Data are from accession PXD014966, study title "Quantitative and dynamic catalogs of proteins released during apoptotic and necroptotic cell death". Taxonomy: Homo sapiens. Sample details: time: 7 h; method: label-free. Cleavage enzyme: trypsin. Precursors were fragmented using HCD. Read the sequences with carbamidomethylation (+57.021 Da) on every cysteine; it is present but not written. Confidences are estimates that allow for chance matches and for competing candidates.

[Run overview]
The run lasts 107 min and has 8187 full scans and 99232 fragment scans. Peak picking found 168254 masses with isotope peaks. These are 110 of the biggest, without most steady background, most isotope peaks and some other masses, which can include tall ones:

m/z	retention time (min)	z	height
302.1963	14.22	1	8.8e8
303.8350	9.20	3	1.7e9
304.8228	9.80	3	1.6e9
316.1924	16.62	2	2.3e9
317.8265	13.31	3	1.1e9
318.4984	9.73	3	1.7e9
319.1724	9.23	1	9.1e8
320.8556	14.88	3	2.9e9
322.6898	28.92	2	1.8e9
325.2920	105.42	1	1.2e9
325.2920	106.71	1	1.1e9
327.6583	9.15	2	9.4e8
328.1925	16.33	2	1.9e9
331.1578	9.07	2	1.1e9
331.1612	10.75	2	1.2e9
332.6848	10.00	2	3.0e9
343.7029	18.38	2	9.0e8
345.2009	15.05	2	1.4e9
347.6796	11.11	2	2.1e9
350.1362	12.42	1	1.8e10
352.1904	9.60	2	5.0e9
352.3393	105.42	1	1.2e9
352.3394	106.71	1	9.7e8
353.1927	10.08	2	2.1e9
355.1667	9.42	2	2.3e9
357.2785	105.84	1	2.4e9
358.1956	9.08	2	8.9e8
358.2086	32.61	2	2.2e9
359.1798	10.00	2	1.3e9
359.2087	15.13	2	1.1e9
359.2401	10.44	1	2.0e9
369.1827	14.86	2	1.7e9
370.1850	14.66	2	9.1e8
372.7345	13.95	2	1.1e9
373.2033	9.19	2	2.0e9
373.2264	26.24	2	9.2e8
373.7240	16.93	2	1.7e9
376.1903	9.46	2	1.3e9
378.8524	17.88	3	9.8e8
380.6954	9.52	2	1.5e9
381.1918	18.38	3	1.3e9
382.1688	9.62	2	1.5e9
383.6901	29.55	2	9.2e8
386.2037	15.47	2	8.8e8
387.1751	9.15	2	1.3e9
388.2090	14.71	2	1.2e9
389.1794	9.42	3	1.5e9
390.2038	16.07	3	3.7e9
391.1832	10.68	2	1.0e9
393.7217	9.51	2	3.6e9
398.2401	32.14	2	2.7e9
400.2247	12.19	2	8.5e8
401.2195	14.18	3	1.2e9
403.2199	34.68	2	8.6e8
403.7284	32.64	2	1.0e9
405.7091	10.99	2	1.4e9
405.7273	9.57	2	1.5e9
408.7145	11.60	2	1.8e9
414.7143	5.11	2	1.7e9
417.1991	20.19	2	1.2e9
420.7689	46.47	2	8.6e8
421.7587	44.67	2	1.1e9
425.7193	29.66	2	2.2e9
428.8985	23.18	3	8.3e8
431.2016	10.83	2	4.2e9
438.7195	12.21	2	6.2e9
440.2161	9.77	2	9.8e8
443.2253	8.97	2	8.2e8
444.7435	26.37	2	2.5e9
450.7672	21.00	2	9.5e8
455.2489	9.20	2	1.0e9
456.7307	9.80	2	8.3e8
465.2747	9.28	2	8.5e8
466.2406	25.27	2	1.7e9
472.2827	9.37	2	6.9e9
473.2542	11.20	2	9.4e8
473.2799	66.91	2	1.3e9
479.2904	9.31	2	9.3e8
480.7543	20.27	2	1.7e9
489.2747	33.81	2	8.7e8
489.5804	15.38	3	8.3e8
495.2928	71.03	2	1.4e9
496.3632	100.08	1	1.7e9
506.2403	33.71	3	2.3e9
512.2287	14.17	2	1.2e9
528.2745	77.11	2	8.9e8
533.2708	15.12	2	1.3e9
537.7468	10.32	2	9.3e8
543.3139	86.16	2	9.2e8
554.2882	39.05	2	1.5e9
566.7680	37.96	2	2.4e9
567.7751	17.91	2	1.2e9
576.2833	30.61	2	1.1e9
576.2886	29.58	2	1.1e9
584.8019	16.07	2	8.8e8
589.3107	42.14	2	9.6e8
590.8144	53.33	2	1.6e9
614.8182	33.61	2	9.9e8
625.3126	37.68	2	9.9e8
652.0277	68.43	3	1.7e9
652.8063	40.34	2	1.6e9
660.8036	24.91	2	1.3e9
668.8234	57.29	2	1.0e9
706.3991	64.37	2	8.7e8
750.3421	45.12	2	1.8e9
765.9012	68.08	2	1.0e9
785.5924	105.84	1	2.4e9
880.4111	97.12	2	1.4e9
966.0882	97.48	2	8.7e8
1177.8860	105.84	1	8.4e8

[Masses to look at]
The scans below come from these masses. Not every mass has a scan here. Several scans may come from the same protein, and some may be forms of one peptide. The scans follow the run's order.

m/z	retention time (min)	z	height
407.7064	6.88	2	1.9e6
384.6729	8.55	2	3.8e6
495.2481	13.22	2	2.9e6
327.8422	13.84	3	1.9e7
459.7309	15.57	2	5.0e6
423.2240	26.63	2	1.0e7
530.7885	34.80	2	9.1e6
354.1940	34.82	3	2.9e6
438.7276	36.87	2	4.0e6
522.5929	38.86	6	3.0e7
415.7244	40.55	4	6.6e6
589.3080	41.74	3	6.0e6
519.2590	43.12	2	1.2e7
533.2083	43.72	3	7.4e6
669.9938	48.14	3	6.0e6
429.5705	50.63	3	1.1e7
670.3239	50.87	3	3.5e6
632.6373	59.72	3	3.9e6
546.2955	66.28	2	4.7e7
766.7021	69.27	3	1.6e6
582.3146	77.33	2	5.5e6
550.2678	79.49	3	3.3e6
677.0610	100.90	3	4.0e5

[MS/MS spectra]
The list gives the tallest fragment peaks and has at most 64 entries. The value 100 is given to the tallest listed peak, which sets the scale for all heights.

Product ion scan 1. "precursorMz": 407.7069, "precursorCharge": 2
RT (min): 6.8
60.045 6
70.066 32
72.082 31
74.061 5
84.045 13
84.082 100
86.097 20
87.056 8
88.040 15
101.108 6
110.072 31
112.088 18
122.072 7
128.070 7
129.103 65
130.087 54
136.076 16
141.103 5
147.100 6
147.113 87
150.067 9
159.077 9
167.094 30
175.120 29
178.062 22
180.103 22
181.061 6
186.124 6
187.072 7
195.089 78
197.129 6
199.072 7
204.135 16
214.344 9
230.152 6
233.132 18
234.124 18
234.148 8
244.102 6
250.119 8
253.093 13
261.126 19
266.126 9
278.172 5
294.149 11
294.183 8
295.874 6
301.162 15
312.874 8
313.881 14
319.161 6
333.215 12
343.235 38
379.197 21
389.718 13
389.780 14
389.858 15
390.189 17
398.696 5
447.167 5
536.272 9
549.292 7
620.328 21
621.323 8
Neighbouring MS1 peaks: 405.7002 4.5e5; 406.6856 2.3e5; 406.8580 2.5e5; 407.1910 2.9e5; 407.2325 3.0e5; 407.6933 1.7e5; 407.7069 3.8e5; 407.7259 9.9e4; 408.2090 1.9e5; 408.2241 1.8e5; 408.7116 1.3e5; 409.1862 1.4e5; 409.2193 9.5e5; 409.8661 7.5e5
Possible peptides:
#1 GHATDSVK	98%
Matched peaks:
immonium S: 60.045
immonium V: 72.082
immonium T: 74.061
immonium K-NH3: 84.082
immonium D: 88.040
immonium K: 101.108
immonium H: 110.072
y1-H2O: 129.103
y1-NH3: 130.087
y1: 147.113
a2: 167.094
b2: 195.089
b3: 266.126
y3: 333.215
y7 2+: 379.197
y5: 549.292
y6: 620.328

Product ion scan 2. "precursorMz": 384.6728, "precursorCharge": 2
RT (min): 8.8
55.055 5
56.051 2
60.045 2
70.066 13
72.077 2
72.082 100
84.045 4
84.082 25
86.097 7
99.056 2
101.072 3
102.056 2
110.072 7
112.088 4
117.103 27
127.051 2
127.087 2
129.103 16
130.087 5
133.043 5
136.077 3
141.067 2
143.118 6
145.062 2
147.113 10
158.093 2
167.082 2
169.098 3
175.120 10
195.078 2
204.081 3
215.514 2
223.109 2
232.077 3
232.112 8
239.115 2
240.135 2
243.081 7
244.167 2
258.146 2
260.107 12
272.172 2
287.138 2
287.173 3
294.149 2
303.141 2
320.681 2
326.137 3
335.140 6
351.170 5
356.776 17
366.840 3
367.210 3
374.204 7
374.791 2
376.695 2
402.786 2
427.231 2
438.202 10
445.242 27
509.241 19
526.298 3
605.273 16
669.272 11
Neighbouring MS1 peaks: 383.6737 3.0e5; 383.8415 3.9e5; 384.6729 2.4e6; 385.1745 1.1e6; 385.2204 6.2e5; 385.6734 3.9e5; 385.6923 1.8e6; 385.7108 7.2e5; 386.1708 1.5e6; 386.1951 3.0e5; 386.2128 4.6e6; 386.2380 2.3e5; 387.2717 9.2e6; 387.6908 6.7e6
Possible peptides:
#1 VCASGM(ox)K	99%
Matched peaks:
immonium S: 60.045
immonium V: 72.082
immonium K-NH3: 84.082
SG-H2O internal: 127.051
y1-H2O: 129.103
y1-NH3: 130.087
immonium C(cam): 133.043
SG internal: 145.062
y1: 147.113
CA-CO internal: 204.081
CA internal: 232.077
a2: 232.112
b2: 260.107
y3-CH4SO: 287.173
y2: 294.149
y6-CH4SO 2+: 303.141
y6-H2O 2+: 326.137
y6 2+: 335.140
y3: 351.170
y4-CH4SO: 374.204
y4: 438.202
y5-CH4SO: 445.242
y5: 509.241
y6-CH4SO: 605.273
y6: 669.272

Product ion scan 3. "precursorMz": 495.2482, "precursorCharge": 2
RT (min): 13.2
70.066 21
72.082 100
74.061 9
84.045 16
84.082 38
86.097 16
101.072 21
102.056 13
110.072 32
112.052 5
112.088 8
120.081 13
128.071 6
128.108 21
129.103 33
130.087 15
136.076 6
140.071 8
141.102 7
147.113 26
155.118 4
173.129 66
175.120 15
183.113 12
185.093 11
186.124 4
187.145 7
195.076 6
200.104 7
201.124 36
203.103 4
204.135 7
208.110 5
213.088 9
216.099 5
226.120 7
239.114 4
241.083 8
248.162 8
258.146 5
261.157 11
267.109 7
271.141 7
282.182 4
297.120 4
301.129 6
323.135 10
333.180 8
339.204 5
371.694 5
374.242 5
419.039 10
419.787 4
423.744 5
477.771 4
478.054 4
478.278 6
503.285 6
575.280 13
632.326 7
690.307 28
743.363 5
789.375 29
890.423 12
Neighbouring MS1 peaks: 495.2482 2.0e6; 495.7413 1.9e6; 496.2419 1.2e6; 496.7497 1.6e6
Possible peptides:
#1 VTVDNQGEK	99%
Matched peaks:
immonium V: 72.082
immonium T: 74.061
immonium E-H2O: 84.045
immonium K-NH3: 84.082
immonium Q: 101.072
immonium E: 102.056
y1-H2O: 129.103
y1-NH3: 130.087
y1: 147.113
a2: 173.129
b2-H2O: 183.113
b2: 201.124
y2-H2O: 258.146
b3-H2O: 282.182
y3: 333.180
y5: 575.280
y6: 690.307
y7: 789.375
y8: 890.423

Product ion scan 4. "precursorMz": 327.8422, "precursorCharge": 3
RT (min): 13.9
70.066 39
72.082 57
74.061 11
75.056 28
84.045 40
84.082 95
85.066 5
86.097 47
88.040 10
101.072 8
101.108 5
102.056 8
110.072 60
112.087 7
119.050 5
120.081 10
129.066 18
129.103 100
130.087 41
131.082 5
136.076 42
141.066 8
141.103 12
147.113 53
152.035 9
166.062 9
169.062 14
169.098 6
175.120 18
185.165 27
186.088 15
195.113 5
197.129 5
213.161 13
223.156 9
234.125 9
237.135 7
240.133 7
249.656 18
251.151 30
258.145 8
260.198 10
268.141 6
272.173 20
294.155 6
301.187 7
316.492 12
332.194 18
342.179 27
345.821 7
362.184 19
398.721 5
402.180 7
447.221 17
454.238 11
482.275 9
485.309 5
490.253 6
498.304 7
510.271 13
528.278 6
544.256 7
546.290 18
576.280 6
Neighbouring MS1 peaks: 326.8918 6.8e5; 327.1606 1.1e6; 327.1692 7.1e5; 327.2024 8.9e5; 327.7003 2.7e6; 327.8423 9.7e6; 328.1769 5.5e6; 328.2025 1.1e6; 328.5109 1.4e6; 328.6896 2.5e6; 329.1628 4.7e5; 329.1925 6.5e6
Possible peptides:
#1 GQLHVDGQK	99%
Matched peaks:
immonium V: 72.082
y1 2+: 74.061
immonium Q-NH3: 84.045
immonium K-NH3: 84.082
immonium L/I: 86.097
immonium D: 88.040
immonium Q: 101.072
immonium K: 101.108
immonium H: 110.072
y1-H2O: 129.103
y1-NH3: 130.087
y1: 147.113
b2-NH3: 169.062
b2: 186.088
y2-NH3: 258.145
y3: 332.194
y6 2+: 342.179
y7 2+: 398.721
y4: 447.221
y8-NH3 2+: 454.238
y5-H2O: 528.278
y5: 546.290

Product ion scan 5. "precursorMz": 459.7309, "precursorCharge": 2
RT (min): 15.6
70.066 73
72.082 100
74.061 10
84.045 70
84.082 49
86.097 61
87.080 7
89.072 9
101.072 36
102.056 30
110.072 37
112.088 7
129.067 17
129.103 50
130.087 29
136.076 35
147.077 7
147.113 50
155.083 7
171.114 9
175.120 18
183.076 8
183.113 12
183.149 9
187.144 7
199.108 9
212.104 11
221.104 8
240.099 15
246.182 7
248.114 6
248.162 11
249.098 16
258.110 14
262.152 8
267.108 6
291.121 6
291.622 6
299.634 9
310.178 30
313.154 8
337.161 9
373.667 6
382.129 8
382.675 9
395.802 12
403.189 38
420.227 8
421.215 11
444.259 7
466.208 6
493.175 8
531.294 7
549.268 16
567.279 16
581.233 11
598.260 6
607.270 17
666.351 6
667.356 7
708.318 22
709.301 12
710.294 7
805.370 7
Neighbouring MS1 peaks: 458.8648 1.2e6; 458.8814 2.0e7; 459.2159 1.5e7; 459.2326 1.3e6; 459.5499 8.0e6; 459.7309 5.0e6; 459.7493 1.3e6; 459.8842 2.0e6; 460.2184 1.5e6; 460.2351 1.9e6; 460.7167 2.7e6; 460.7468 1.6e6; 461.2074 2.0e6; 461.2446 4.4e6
Possible peptides:
#1 LPTSEESR	99%
Matched peaks:
immonium P: 70.066
immonium T: 74.061
immonium E-H2O: 84.045
immonium L/I: 86.097
immonium E: 102.056
immonium R-NH3: 112.088
y1: 175.120
a2: 183.149
y2: 262.152
y7 2+: 403.189
y5: 607.270
y6: 708.318
y7: 805.370
Further peaks fit a co-eluting peptide: AQHEDQVEQYK, charge 3, m/z 458.88; its peaks: y1 147.113, y2 310.178, b3 337.161, b4 466.208, y4 567.279, b5 581.233, y5 666.351

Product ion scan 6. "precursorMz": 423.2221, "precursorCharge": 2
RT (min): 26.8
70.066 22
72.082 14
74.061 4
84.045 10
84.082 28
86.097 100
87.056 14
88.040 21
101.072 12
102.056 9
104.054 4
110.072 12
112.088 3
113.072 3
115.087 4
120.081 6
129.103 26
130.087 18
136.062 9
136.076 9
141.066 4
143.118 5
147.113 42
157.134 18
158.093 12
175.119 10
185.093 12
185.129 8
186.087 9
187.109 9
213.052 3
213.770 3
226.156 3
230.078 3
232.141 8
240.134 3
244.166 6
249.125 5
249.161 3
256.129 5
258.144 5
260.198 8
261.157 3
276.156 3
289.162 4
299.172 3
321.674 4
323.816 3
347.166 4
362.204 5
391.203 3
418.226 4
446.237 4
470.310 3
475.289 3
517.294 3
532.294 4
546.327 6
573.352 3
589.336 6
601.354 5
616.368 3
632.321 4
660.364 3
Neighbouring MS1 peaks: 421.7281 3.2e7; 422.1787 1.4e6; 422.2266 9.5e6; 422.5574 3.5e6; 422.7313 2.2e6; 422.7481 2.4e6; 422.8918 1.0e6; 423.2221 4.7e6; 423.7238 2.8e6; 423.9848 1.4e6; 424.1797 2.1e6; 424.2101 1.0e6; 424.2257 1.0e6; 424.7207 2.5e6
Possible peptides:
#1 NDNELLK	75%
Matched peaks:
immonium E-H2O: 84.045
immonium K-NH3: 84.082
immonium L/I: 86.097
a1: 87.056
immonium D: 88.040
immonium E: 102.056
y1-H2O: 129.103
y1-NH3: 130.087
y1: 147.113
b2-NH3: 213.052
b2: 230.078
y2: 260.198
y5: 616.368

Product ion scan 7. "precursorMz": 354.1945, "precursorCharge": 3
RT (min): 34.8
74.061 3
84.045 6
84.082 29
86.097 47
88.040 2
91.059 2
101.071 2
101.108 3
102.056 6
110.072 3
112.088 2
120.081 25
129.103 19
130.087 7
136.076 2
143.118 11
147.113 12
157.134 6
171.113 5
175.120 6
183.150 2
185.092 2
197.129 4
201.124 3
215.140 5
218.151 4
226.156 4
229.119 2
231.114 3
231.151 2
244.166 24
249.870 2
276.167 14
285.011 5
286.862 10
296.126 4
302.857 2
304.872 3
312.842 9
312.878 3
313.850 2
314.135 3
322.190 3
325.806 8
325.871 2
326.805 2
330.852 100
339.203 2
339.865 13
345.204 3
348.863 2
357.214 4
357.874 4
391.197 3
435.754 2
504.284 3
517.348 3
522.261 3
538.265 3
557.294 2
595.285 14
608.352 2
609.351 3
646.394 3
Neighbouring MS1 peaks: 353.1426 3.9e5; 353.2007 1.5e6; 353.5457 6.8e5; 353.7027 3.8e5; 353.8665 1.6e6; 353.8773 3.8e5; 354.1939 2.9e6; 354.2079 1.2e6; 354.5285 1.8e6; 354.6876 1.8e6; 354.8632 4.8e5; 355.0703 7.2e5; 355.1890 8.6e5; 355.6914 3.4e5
Possible peptides:
#1 KVEFPTDPK	95%
Matched peaks:
y1 2+: 74.061
immonium E-H2O: 84.045
immonium K-NH3: 84.082
immonium D: 88.040
a1: 101.108
immonium E: 102.056
immonium F: 120.081
y1-H2O: 129.103
y1-NH3: 130.087
y1: 147.113
y2-H2O: 226.156
y2: 244.166
b3-H2O: 339.203
b3: 357.214
b4: 504.284
y5: 557.294

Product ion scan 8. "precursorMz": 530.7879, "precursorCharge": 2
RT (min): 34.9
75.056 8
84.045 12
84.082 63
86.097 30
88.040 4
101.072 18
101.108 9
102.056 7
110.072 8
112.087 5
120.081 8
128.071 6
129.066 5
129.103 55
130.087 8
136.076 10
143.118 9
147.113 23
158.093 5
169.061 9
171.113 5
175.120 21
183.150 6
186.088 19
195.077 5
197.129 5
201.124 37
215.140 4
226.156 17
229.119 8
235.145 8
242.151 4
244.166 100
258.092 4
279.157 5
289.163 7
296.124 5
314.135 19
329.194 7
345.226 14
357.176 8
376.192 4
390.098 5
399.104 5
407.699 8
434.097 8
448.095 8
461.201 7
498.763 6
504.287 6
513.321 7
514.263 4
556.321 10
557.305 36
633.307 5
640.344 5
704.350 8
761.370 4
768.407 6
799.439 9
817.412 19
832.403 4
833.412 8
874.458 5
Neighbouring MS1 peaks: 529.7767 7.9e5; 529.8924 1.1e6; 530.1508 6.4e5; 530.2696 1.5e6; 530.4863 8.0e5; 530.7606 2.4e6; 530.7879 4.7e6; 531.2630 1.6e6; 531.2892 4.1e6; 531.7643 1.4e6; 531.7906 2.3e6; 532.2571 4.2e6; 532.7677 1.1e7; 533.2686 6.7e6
The same neutral mass as scan 7, in a different charge state and at about the same time. The peaks in common include scan 7's b4, y1 and y2.
Possible peptides:
#1 KVEFPTDPK	99%
Matched peaks:
immonium E-H2O: 84.045
immonium K-NH3: 84.082
immonium D: 88.040
a1: 101.108
immonium E: 102.056
immonium F: 120.081
y1-H2O: 129.103
y1-NH3: 130.087
y1: 147.113
y2-H2O: 226.156
y2: 244.166
PTD-H2O internal: 296.124
PTD internal: 314.135
FPTD internal: 461.201
b4: 504.287
y6: 704.350
b7: 817.412
y7: 833.412

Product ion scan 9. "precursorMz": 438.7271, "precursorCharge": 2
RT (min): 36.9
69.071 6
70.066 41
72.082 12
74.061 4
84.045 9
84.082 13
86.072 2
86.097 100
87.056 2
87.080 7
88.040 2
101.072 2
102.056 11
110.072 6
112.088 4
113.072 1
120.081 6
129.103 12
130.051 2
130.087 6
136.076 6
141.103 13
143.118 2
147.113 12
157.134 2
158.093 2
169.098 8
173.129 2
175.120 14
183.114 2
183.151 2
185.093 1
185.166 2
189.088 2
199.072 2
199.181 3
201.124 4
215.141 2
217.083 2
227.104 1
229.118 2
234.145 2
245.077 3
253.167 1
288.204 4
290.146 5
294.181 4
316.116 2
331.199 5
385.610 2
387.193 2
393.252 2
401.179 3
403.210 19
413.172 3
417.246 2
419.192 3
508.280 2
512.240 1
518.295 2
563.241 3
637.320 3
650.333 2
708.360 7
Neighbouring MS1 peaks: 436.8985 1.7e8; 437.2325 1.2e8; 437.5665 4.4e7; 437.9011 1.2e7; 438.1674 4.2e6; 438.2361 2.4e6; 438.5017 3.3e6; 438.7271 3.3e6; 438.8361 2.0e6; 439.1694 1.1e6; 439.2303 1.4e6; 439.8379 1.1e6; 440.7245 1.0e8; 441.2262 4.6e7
Possible peptides:
#1 APAEDVFK	99%
Matched peaks:
immonium P: 70.066
immonium V: 72.082
immonium E-H2O: 84.045
immonium K-NH3: 84.082
immonium D: 88.040
immonium E: 102.056
immonium F: 120.081
y1-H2O: 129.103
y1-NH3: 130.087
a2: 141.103
y1: 147.113
b2: 169.098
y2: 294.181
AED internal: 316.116
y3: 393.252
y7 2+: 403.210
y4: 508.280
PAEDV internal: 512.240
y5: 637.320
y6: 708.360

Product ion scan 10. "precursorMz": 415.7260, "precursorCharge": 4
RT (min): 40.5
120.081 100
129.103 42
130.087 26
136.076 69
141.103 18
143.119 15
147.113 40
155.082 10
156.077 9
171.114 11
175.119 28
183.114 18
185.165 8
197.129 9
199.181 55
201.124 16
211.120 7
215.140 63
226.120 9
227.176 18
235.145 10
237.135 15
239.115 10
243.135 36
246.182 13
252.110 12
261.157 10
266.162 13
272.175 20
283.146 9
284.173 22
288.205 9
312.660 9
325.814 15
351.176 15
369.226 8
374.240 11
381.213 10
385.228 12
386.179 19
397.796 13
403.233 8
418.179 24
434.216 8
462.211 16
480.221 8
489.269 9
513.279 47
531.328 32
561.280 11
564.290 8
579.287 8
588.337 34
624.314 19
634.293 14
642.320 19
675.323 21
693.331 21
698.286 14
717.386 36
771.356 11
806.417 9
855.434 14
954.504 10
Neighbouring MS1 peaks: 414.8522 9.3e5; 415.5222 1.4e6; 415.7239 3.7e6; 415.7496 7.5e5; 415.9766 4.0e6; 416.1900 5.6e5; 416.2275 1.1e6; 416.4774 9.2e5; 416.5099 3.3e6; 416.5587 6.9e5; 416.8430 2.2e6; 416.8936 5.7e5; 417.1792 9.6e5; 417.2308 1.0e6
Possible peptides:
#1 ILEVNHVNVEGATHK	99%
Matched peaks:
y1-H2O: 129.103
y1-NH3: 130.087
y1: 147.113
a2: 199.181
b2: 227.176
y2-H2O: 266.162
y2: 284.173
y6-H2O 2+: 312.660
VNH internal: 351.176
b7 2+: 403.233
EVNH internal: 480.221
y5: 513.279
y6-H2O: 624.314
y6: 642.320
y8: 855.434
y9: 954.504

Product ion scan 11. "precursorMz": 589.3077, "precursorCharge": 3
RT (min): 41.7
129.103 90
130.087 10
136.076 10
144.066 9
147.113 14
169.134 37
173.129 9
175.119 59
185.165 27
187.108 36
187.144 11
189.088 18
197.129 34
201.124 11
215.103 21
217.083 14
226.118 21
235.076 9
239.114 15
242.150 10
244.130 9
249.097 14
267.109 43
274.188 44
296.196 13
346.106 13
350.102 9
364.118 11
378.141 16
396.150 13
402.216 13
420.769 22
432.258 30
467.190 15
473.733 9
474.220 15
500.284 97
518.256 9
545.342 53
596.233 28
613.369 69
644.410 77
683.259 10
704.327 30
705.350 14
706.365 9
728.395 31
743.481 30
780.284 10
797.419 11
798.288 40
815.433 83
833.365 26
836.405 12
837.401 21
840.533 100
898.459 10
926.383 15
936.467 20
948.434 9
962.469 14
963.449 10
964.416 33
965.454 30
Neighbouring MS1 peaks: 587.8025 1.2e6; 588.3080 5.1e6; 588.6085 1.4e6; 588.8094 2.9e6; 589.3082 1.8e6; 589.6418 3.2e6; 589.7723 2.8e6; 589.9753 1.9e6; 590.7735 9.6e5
Possible peptides:
#1 HEEAESDKPVVIGSIR	99%
Matched peaks:
y1: 175.119
a2: 239.114
b2-H2O: 249.097
b2: 267.109
PVV internal: 296.196
b3-H2O: 378.141
b3: 396.150
y8 2+: 420.769
y4: 432.258
b4: 467.190
y5: 545.342
b5: 596.233
y6: 644.410
b6: 683.259
y7: 743.481
b7-H2O: 780.284
b7: 798.288
y8: 840.533
b8: 926.383
Further peaks fit a co-eluting peptide: DTM(ox)SDLPEVR, charge 2, m/z 589.77; its peaks: b2 217.083, y2 274.188, b3 364.118, y4 500.284, y5 613.369, y6 728.395, y7 815.433, y8 962.469

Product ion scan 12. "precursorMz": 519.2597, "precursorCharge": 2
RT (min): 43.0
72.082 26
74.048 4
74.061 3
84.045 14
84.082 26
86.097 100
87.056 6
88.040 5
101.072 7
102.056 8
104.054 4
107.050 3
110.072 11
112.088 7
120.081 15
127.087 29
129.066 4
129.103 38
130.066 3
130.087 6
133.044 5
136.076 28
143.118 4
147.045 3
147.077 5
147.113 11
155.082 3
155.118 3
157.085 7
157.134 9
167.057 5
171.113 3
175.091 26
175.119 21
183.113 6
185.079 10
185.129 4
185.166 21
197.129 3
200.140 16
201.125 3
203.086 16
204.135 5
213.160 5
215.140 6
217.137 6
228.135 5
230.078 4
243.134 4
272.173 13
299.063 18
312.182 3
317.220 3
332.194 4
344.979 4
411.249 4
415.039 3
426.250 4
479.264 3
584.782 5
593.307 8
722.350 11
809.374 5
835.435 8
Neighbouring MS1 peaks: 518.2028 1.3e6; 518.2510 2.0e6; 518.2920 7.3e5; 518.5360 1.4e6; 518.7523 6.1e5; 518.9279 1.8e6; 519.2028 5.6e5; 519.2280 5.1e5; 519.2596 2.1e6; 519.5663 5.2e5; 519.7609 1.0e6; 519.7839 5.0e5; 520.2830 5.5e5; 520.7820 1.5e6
Possible peptides:
#1 AMIENFNAK	99%
Matched peaks:
immonium E-H2O: 84.045
immonium K-NH3: 84.082
immonium L/I: 86.097
immonium N: 87.056
immonium E: 102.056
immonium M: 104.054
immonium F: 120.081
y1-H2O: 129.103
y1-NH3: 130.087
y1: 147.113
a2: 175.091
y2-H2O: 200.140
y2-NH3: 201.125
b2: 203.086
y3: 332.194
y4: 479.264
y5: 593.307
y6: 722.350
y7: 835.435

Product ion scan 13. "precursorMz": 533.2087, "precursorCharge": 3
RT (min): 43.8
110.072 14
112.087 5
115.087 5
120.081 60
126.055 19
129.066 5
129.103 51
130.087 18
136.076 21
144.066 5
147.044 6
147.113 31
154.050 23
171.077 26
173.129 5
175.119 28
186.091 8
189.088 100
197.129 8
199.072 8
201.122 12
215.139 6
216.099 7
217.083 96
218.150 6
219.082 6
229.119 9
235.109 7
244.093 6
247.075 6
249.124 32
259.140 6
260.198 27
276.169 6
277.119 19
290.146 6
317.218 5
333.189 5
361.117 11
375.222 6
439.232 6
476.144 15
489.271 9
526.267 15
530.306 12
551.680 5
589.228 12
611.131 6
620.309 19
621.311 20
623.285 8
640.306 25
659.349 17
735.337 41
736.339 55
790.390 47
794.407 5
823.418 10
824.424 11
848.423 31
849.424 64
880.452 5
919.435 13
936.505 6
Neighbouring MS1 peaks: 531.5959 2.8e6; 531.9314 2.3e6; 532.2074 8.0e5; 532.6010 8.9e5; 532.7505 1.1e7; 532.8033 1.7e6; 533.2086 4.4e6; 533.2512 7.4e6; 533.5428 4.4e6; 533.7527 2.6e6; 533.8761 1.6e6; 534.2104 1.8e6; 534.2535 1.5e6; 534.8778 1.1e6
Possible peptides:
#1 NEQDAYAINSYTR, carrying an iron(III) ion in place of three protons (+52.911 Da) at an undetermined site	40%
Matched peaks:
immonium R-NH3: 112.087
immonium Y: 136.076
y1: 175.119
a2: 216.099
b2: 244.093
y2-NH3: 259.140
y2: 276.169
y3: 439.232
y4: 526.267
b5: 611.131
y5-NH3: 623.285
y5: 640.306
y7: 824.424

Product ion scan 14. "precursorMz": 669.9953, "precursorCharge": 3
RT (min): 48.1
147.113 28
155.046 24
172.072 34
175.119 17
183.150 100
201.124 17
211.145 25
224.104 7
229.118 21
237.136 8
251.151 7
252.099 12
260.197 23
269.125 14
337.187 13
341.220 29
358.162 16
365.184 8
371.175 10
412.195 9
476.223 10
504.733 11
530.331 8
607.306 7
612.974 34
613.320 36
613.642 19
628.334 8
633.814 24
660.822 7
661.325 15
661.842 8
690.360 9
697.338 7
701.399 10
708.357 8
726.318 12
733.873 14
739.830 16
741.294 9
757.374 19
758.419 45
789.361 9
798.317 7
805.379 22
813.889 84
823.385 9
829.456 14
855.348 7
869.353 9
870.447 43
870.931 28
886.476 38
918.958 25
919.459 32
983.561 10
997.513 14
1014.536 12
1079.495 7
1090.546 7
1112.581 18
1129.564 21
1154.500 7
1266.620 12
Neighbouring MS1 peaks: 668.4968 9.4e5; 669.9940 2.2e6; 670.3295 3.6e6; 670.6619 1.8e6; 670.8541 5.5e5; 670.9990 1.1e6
Possible peptides:
#1 GNPICSLHDQGAGGNGNVLK	99%
Matched peaks:
y1: 147.113
b2-NH3: 155.046
b2: 172.072
PI-CO internal: 183.150
SL internal: 201.124
PI internal: 211.145
LH internal: 251.151
b3-NH3: 252.099
y2: 260.197
b3: 269.125
b4-NH3: 365.184
PIC internal: 371.175
y5: 530.331
y18 3+: 612.974
y13 2+: 633.814
y14 2+: 690.360
y7: 701.399
PICSLH internal: 708.357
y15 2+: 733.873
b15 2+: 739.830
y8: 758.419
y16-NH3 2+: 805.379
y16 2+: 813.889
y9: 829.456
y10: 886.476
y18 2+: 918.958
y18 2+ 13C: 919.459
y11-NH3: 997.513
y11: 1014.536
y12: 1129.564
y13: 1266.620

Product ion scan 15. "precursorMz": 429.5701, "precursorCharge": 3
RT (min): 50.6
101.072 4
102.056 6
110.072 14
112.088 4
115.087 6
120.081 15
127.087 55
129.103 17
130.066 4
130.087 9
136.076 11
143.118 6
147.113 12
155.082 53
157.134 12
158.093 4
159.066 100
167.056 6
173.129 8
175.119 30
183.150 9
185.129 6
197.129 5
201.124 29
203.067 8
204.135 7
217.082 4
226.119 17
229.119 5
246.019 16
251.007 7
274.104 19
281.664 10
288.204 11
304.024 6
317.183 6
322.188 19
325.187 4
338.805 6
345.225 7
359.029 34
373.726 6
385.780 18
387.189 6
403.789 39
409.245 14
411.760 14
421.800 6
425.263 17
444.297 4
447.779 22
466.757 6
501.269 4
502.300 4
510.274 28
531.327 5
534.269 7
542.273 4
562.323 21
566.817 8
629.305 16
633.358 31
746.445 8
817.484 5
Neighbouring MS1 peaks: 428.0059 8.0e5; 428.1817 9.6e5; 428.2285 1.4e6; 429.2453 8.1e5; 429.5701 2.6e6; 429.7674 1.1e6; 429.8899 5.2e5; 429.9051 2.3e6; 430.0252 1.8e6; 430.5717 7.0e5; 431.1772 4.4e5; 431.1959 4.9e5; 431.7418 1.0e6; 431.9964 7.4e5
Possible peptides:
#1 GPISDALAHHLR	99%
Matched peaks:
immonium H: 110.072
immonium R-NH3: 112.088
a2: 127.087
b2: 155.082
y1-NH3: 158.093
y1: 175.119
SDA internal: 274.104
y4 2+: 281.664
y2: 288.204
y5 2+: 317.183
LAH internal: 322.188
y6 2+: 373.726
ISDA internal: 387.189
y7 2+: 409.245
y3: 425.263
y8 2+: 466.757
y9-H2O 2+: 501.269
y9 2+: 510.274
y4: 562.323
y10 2+: 566.817
y5: 633.358
y6: 746.445
y7: 817.484

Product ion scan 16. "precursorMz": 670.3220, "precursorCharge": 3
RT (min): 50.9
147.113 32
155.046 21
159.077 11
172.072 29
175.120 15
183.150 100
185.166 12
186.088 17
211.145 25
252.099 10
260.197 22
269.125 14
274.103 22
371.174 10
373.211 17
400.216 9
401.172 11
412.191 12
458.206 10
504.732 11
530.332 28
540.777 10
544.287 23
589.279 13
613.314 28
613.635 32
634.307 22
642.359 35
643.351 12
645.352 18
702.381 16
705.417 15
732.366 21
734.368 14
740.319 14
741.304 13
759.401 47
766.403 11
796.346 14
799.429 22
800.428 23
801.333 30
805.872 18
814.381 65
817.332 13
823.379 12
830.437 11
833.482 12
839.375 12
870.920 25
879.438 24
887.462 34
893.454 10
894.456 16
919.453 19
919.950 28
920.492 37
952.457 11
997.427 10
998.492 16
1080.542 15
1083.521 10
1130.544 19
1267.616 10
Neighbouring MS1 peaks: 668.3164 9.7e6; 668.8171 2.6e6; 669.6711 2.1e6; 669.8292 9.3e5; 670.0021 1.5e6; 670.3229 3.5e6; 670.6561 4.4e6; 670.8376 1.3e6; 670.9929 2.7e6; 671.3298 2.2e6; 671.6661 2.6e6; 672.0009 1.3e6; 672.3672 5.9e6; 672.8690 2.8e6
Compared with scan 14, the neutral mass is about 0.98 Da heavier. Recurring here: scan 14's b2, b3, y1, y2 and y5. Moved by the same mass, divided by the ion's charge: that scan's b15 2+ to 740.319, y7 to 702.381, y8 to 759.401, y9 to 830.437, y10 to 887.462.
Possible peptides:
#1 GNPICSLHDQGAGGN(deam)GNVLK	98%
Matched peaks:
y1: 147.113
b2-NH3: 155.046
b2: 172.072
GAG internal: 186.088
b3-NH3: 252.099
y2: 260.197
b3: 269.125
PIC internal: 371.174
PICS internal: 458.206
y5: 530.332
y13 2+: 634.307
y6: 645.352
y7: 702.381
y15 2+: 734.368
b15 2+: 740.319
y8: 759.401
y16-NH3 2+: 805.872
y16 2+: 814.381
b17-NH3 2+: 817.332
y9: 830.437
y17 2+: 870.920
y10: 887.462
y18 2+: 919.453
y18 2+ 13C: 919.950
y11-NH3: 998.492
y12: 1130.544
y13: 1267.616

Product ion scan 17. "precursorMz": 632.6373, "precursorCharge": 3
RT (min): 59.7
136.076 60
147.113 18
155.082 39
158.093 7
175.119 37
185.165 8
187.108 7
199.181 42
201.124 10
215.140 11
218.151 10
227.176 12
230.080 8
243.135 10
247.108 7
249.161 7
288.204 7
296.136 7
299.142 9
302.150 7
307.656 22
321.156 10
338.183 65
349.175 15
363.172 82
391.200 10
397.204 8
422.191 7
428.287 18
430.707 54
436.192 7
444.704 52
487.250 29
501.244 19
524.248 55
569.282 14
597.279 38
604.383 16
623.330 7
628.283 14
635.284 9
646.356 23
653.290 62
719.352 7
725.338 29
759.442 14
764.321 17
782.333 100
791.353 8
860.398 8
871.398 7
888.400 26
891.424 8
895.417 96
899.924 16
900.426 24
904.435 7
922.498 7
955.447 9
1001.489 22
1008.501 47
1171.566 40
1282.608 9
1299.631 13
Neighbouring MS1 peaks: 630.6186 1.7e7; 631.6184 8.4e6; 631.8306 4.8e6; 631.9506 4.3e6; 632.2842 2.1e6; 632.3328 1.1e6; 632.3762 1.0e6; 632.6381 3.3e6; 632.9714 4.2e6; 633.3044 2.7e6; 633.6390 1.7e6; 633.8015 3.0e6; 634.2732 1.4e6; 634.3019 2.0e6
Possible peptides:
#1 PGFTGHQYLLEEGEYR	99%
Matched peaks:
immonium Y: 136.076
b2: 155.082
y1-NH3: 158.093
y1: 175.119
LL-CO internal: 199.181
LE-CO internal: 215.140
LL internal: 227.176
LE internal: 243.135
TGH internal: 296.136
b6 2+: 299.142
b3: 302.150
y2-NH3: 321.156
y2: 338.183
b7 2+: 363.172
b8-NH3 2+: 436.192
b8 2+: 444.704
b9 2+: 501.244
y4: 524.248
a6: 569.282
b6: 597.279
y5-H2O: 635.284
y5: 653.290
b7: 725.338
y6-H2O: 764.321
y6: 782.333
b8: 888.400
y7: 895.417
y15 2+: 899.924
y15 2+ 13C: 900.426
b9: 1001.489
y8: 1008.501
y9: 1171.566
y10-NH3: 1282.608
y10: 1299.631

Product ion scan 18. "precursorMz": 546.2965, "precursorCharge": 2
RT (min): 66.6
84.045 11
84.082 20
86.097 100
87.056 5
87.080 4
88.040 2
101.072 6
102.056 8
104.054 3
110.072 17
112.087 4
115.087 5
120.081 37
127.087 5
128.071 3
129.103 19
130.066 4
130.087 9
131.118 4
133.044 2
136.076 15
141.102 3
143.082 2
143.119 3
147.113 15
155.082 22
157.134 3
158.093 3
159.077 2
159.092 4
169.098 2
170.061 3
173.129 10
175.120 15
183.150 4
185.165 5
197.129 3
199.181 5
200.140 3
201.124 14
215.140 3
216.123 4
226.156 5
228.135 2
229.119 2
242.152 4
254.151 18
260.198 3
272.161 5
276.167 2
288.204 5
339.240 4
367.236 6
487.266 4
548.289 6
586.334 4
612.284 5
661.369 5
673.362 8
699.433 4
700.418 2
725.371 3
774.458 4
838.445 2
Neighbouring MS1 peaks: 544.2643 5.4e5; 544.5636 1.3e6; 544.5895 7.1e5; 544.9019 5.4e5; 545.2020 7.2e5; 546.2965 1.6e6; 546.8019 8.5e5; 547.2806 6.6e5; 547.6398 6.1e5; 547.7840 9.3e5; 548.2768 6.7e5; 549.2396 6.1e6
Possible peptides:
#1 PGVLLGFNM(ox)K	90%
Matched peaks:
immonium K-NH3: 84.082
immonium L/I: 86.097
immonium N: 87.056
immonium M: 104.054
immonium F: 120.081
a2: 127.087
y1-H2O: 129.103
y1-NH3: 130.087
y1: 147.113
b2: 155.082
a3: 226.156
b3: 254.151
a4: 339.240
b4: 367.236
y5-CH4SO: 548.289
y5: 612.284
y6-CH4SO: 661.369
y6: 725.371
y7-CH4SO: 774.458
y7: 838.445

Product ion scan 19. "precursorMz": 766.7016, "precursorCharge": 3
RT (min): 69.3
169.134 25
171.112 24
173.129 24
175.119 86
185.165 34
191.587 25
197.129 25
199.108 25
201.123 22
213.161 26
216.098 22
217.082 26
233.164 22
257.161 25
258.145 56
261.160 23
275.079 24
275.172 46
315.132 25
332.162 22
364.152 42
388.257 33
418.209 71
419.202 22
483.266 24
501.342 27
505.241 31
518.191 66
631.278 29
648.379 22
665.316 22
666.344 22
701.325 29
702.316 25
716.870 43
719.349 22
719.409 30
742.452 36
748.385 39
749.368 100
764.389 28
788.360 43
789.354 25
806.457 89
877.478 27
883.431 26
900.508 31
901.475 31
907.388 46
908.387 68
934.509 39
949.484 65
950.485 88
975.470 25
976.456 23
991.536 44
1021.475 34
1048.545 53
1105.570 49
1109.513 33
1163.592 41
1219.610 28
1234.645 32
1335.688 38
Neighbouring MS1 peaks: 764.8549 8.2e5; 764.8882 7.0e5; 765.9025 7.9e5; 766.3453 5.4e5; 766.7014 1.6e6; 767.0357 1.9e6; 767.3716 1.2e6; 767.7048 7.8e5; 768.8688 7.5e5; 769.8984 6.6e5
Possible peptides:
#1 QGEYGLASICNGGGGASAM(ox)LIQK	99%
Matched peaks:
GAS internal: 216.098
y2-H2O: 257.161
y2-NH3: 258.145
y2: 275.172
b3: 315.132
y3: 388.257
y4: 501.342
b5-NH3: 518.191
b6-NH3: 631.278
y5: 648.379
b7-H2O: 701.325
b7-NH3: 702.316
b7: 719.349
y6: 719.409
y7-CH4SO: 742.452
b8-H2O: 788.360
b8-NH3: 789.354
y7: 806.457
y8: 877.478
y9: 934.509
y10: 991.536
y11: 1048.545
y12: 1105.570
y13: 1219.610

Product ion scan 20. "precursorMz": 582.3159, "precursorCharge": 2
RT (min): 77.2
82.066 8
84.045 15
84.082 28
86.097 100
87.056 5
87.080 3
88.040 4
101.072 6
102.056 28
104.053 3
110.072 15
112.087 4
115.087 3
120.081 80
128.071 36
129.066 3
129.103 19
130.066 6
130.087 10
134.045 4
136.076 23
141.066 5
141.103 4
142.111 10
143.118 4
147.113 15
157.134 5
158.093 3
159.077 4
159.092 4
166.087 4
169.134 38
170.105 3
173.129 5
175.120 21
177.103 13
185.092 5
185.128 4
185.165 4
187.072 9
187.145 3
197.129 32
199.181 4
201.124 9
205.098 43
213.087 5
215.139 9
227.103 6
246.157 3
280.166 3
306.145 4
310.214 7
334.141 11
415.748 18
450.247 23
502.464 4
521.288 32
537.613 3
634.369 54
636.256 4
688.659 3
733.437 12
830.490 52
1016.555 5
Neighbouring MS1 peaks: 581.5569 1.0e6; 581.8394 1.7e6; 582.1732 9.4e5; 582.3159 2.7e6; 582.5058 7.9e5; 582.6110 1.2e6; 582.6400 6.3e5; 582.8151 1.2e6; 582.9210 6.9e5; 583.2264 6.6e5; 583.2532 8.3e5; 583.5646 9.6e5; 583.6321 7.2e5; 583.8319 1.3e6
Possible peptides:
#1 FGEPVLAGFAR	99%
Matched peaks:
immonium E-H2O: 84.045
immonium L/I: 86.097
AG-CO internal: 101.072
immonium E: 102.056
immonium R-NH3: 112.087
immonium F: 120.081
AG internal: 129.066
LA-CO internal: 157.134
y1-NH3: 158.093
GE-CO internal: 159.077
PV-CO internal: 169.134
y1: 175.120
a2: 177.103
LA internal: 185.128
GE internal: 187.072
PV internal: 197.129
b2: 205.098
EP internal: 227.103
y2: 246.157
a3: 306.145
PVL internal: 310.214
b3: 334.141
y8 2+: 415.748
y4: 450.247
y5: 521.288
y6: 634.369
y7: 733.437
y8: 830.490
y10: 1016.555

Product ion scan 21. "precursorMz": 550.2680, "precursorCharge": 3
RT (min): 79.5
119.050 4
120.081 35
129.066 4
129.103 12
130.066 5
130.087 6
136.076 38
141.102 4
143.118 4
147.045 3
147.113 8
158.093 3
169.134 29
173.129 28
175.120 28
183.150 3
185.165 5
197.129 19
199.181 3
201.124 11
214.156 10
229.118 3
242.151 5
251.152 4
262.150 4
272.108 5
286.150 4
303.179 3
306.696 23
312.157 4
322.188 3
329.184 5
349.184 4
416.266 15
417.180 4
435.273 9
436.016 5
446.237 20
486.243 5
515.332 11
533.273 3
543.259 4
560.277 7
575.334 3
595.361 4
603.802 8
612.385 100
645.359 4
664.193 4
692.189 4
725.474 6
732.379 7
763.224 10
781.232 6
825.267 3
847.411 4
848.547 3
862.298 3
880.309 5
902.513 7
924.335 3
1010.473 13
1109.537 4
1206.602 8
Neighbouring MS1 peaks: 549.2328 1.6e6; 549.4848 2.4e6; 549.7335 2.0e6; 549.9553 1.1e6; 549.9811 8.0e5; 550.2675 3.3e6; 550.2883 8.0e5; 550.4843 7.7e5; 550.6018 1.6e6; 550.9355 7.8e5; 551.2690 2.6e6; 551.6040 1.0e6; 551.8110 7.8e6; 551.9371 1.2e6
Possible peptides:
#1 EQTADGVAVIPVLQR with an iron(III) ion in place of three protons (+52.911 Da) (unlocalised)	90%
Matched peaks:
y1-NH3: 158.093
y1: 175.120
y2-NH3: 286.150
y2: 303.179
y5 2+: 306.696
y3: 416.266
y4: 515.332
y11-NH3 2+: 575.334
y5-NH3: 595.361
y5: 612.385
y6: 725.474
b8: 825.267
b9: 924.335

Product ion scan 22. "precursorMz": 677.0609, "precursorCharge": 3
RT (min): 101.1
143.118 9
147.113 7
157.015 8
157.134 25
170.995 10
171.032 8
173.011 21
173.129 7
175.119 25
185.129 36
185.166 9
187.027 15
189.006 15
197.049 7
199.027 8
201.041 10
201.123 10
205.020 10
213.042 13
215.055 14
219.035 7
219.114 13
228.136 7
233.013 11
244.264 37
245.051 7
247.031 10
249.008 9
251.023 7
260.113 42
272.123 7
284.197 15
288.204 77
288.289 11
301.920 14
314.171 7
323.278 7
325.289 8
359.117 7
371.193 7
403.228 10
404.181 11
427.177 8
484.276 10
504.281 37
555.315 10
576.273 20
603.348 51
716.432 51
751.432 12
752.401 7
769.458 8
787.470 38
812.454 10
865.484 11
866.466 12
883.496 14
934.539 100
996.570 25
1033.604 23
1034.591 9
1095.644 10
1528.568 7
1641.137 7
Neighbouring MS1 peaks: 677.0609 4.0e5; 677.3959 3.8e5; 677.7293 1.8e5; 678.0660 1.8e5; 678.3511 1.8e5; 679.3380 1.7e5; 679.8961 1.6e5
Possible peptides:
#1 LAVAEALTNLVFALVTDLR	99%
Matched peaks:
a2: 157.134
VT-CO internal: 173.129
y1: 175.119
b2: 185.129
VT internal: 201.123
FA internal: 219.114
NL internal: 228.136
AEA internal: 272.123
b3: 284.197
y2: 288.204
EAL internal: 314.171
AVAE internal: 371.193
y3: 403.228
b5: 484.276
y4: 504.281
b6: 555.315
y5: 603.348
y6: 716.432
b8-H2O: 751.432
y7: 787.470
b9-H2O: 865.484
b9-NH3: 866.466
b9: 883.496
y8: 934.539
b10: 996.570
y9: 1033.604
b11: 1095.644

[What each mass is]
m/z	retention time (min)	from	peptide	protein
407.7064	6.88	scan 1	GHATDSVK	POGK
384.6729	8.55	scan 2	VCASGM(ox)K	ACAT1
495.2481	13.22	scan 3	VTVDNQGEK	POGK
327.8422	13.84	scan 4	GQLHVDGQK	PFAS
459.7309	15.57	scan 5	LPTSEESR	ZNF609
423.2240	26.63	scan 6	NDNELLK (uncertain)	CTDSPL2, if the peptide is right
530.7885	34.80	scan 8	KVEFPTDPK	CRYBG1
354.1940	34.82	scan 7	KVEFPTDPK	CRYBG1
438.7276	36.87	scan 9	APAEDVFK	RBM6
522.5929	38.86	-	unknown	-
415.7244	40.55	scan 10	ILEVNHVNVEGATHK	SNX27
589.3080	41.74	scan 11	HEEAESDKPVVIGSIR	CRYBG1
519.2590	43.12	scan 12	AMIENFNAK	NAA10 (or a close relative)
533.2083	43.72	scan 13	NEQDAYAINSYTR with an iron(III) ion in place of three protons (+52.911 Da); the site is not settled (only a guess)	ACAT1, if the peptide is right
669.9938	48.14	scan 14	GNPICSLHDQGAGGNGNVLK	PFAS
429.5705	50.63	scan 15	GPISDALAHHLR	ADNP
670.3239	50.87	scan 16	GNPICSLHDQGAGGN(deam)GNVLK	PFAS
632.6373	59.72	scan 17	PGFTGHQYLLEEGEYR	CRYBG1
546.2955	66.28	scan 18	PGVLLGFNM(ox)K	ADNP
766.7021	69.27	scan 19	QGEYGLASICNGGGGASAM(ox)LIQK	ACAT1
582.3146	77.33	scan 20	FGEPVLAGFAR	PFAS
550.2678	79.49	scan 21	EQTADGVAVIPVLQR plus an iron(III) ion in place of three protons (+52.911 Da), site not determined	NUDT5
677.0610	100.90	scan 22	LAVAEALTNLVFALVTDLR	PFAS

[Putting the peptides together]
- Scans 1 and 3: 2 peptides of Pogo transposable element with KRAB domain (POGK, Q9P215). These scans cover residues 376-384 and 475-482 of its 609 residues.
- Scans 2 and 19: 2 peptides of Acetyl-CoA acetyltransferase, mitochondrial (ACAT1, P24752). These scans cover residues 125-131 and 404-426 of its 427 residues. Scan 13 may belong here too.
- Scans 4, 14, 16, 20 and 22: 4 peptides of Phosphoribosylformylglycinamidine synthase (PFAS, O15067). These scans cover residues 237-245, 396-406, 508-527 and 742-760 of its 1338 residues.
- Scans 7, 8, 11 and 17: 3 peptides of Beta/gamma crystallin domain-containing protein 1 (CRYBG1, Q9Y4K1). These scans cover residues 1507-1522, 1619-1627 and 1687-1702 of its 2131 residues.
- Scans 15 and 18: 2 peptides of Activity-dependent neuroprotector homeobox protein (ADNP, Q9H2P0). These scans cover residues 633-644 and 820-829 of its 1102 residues.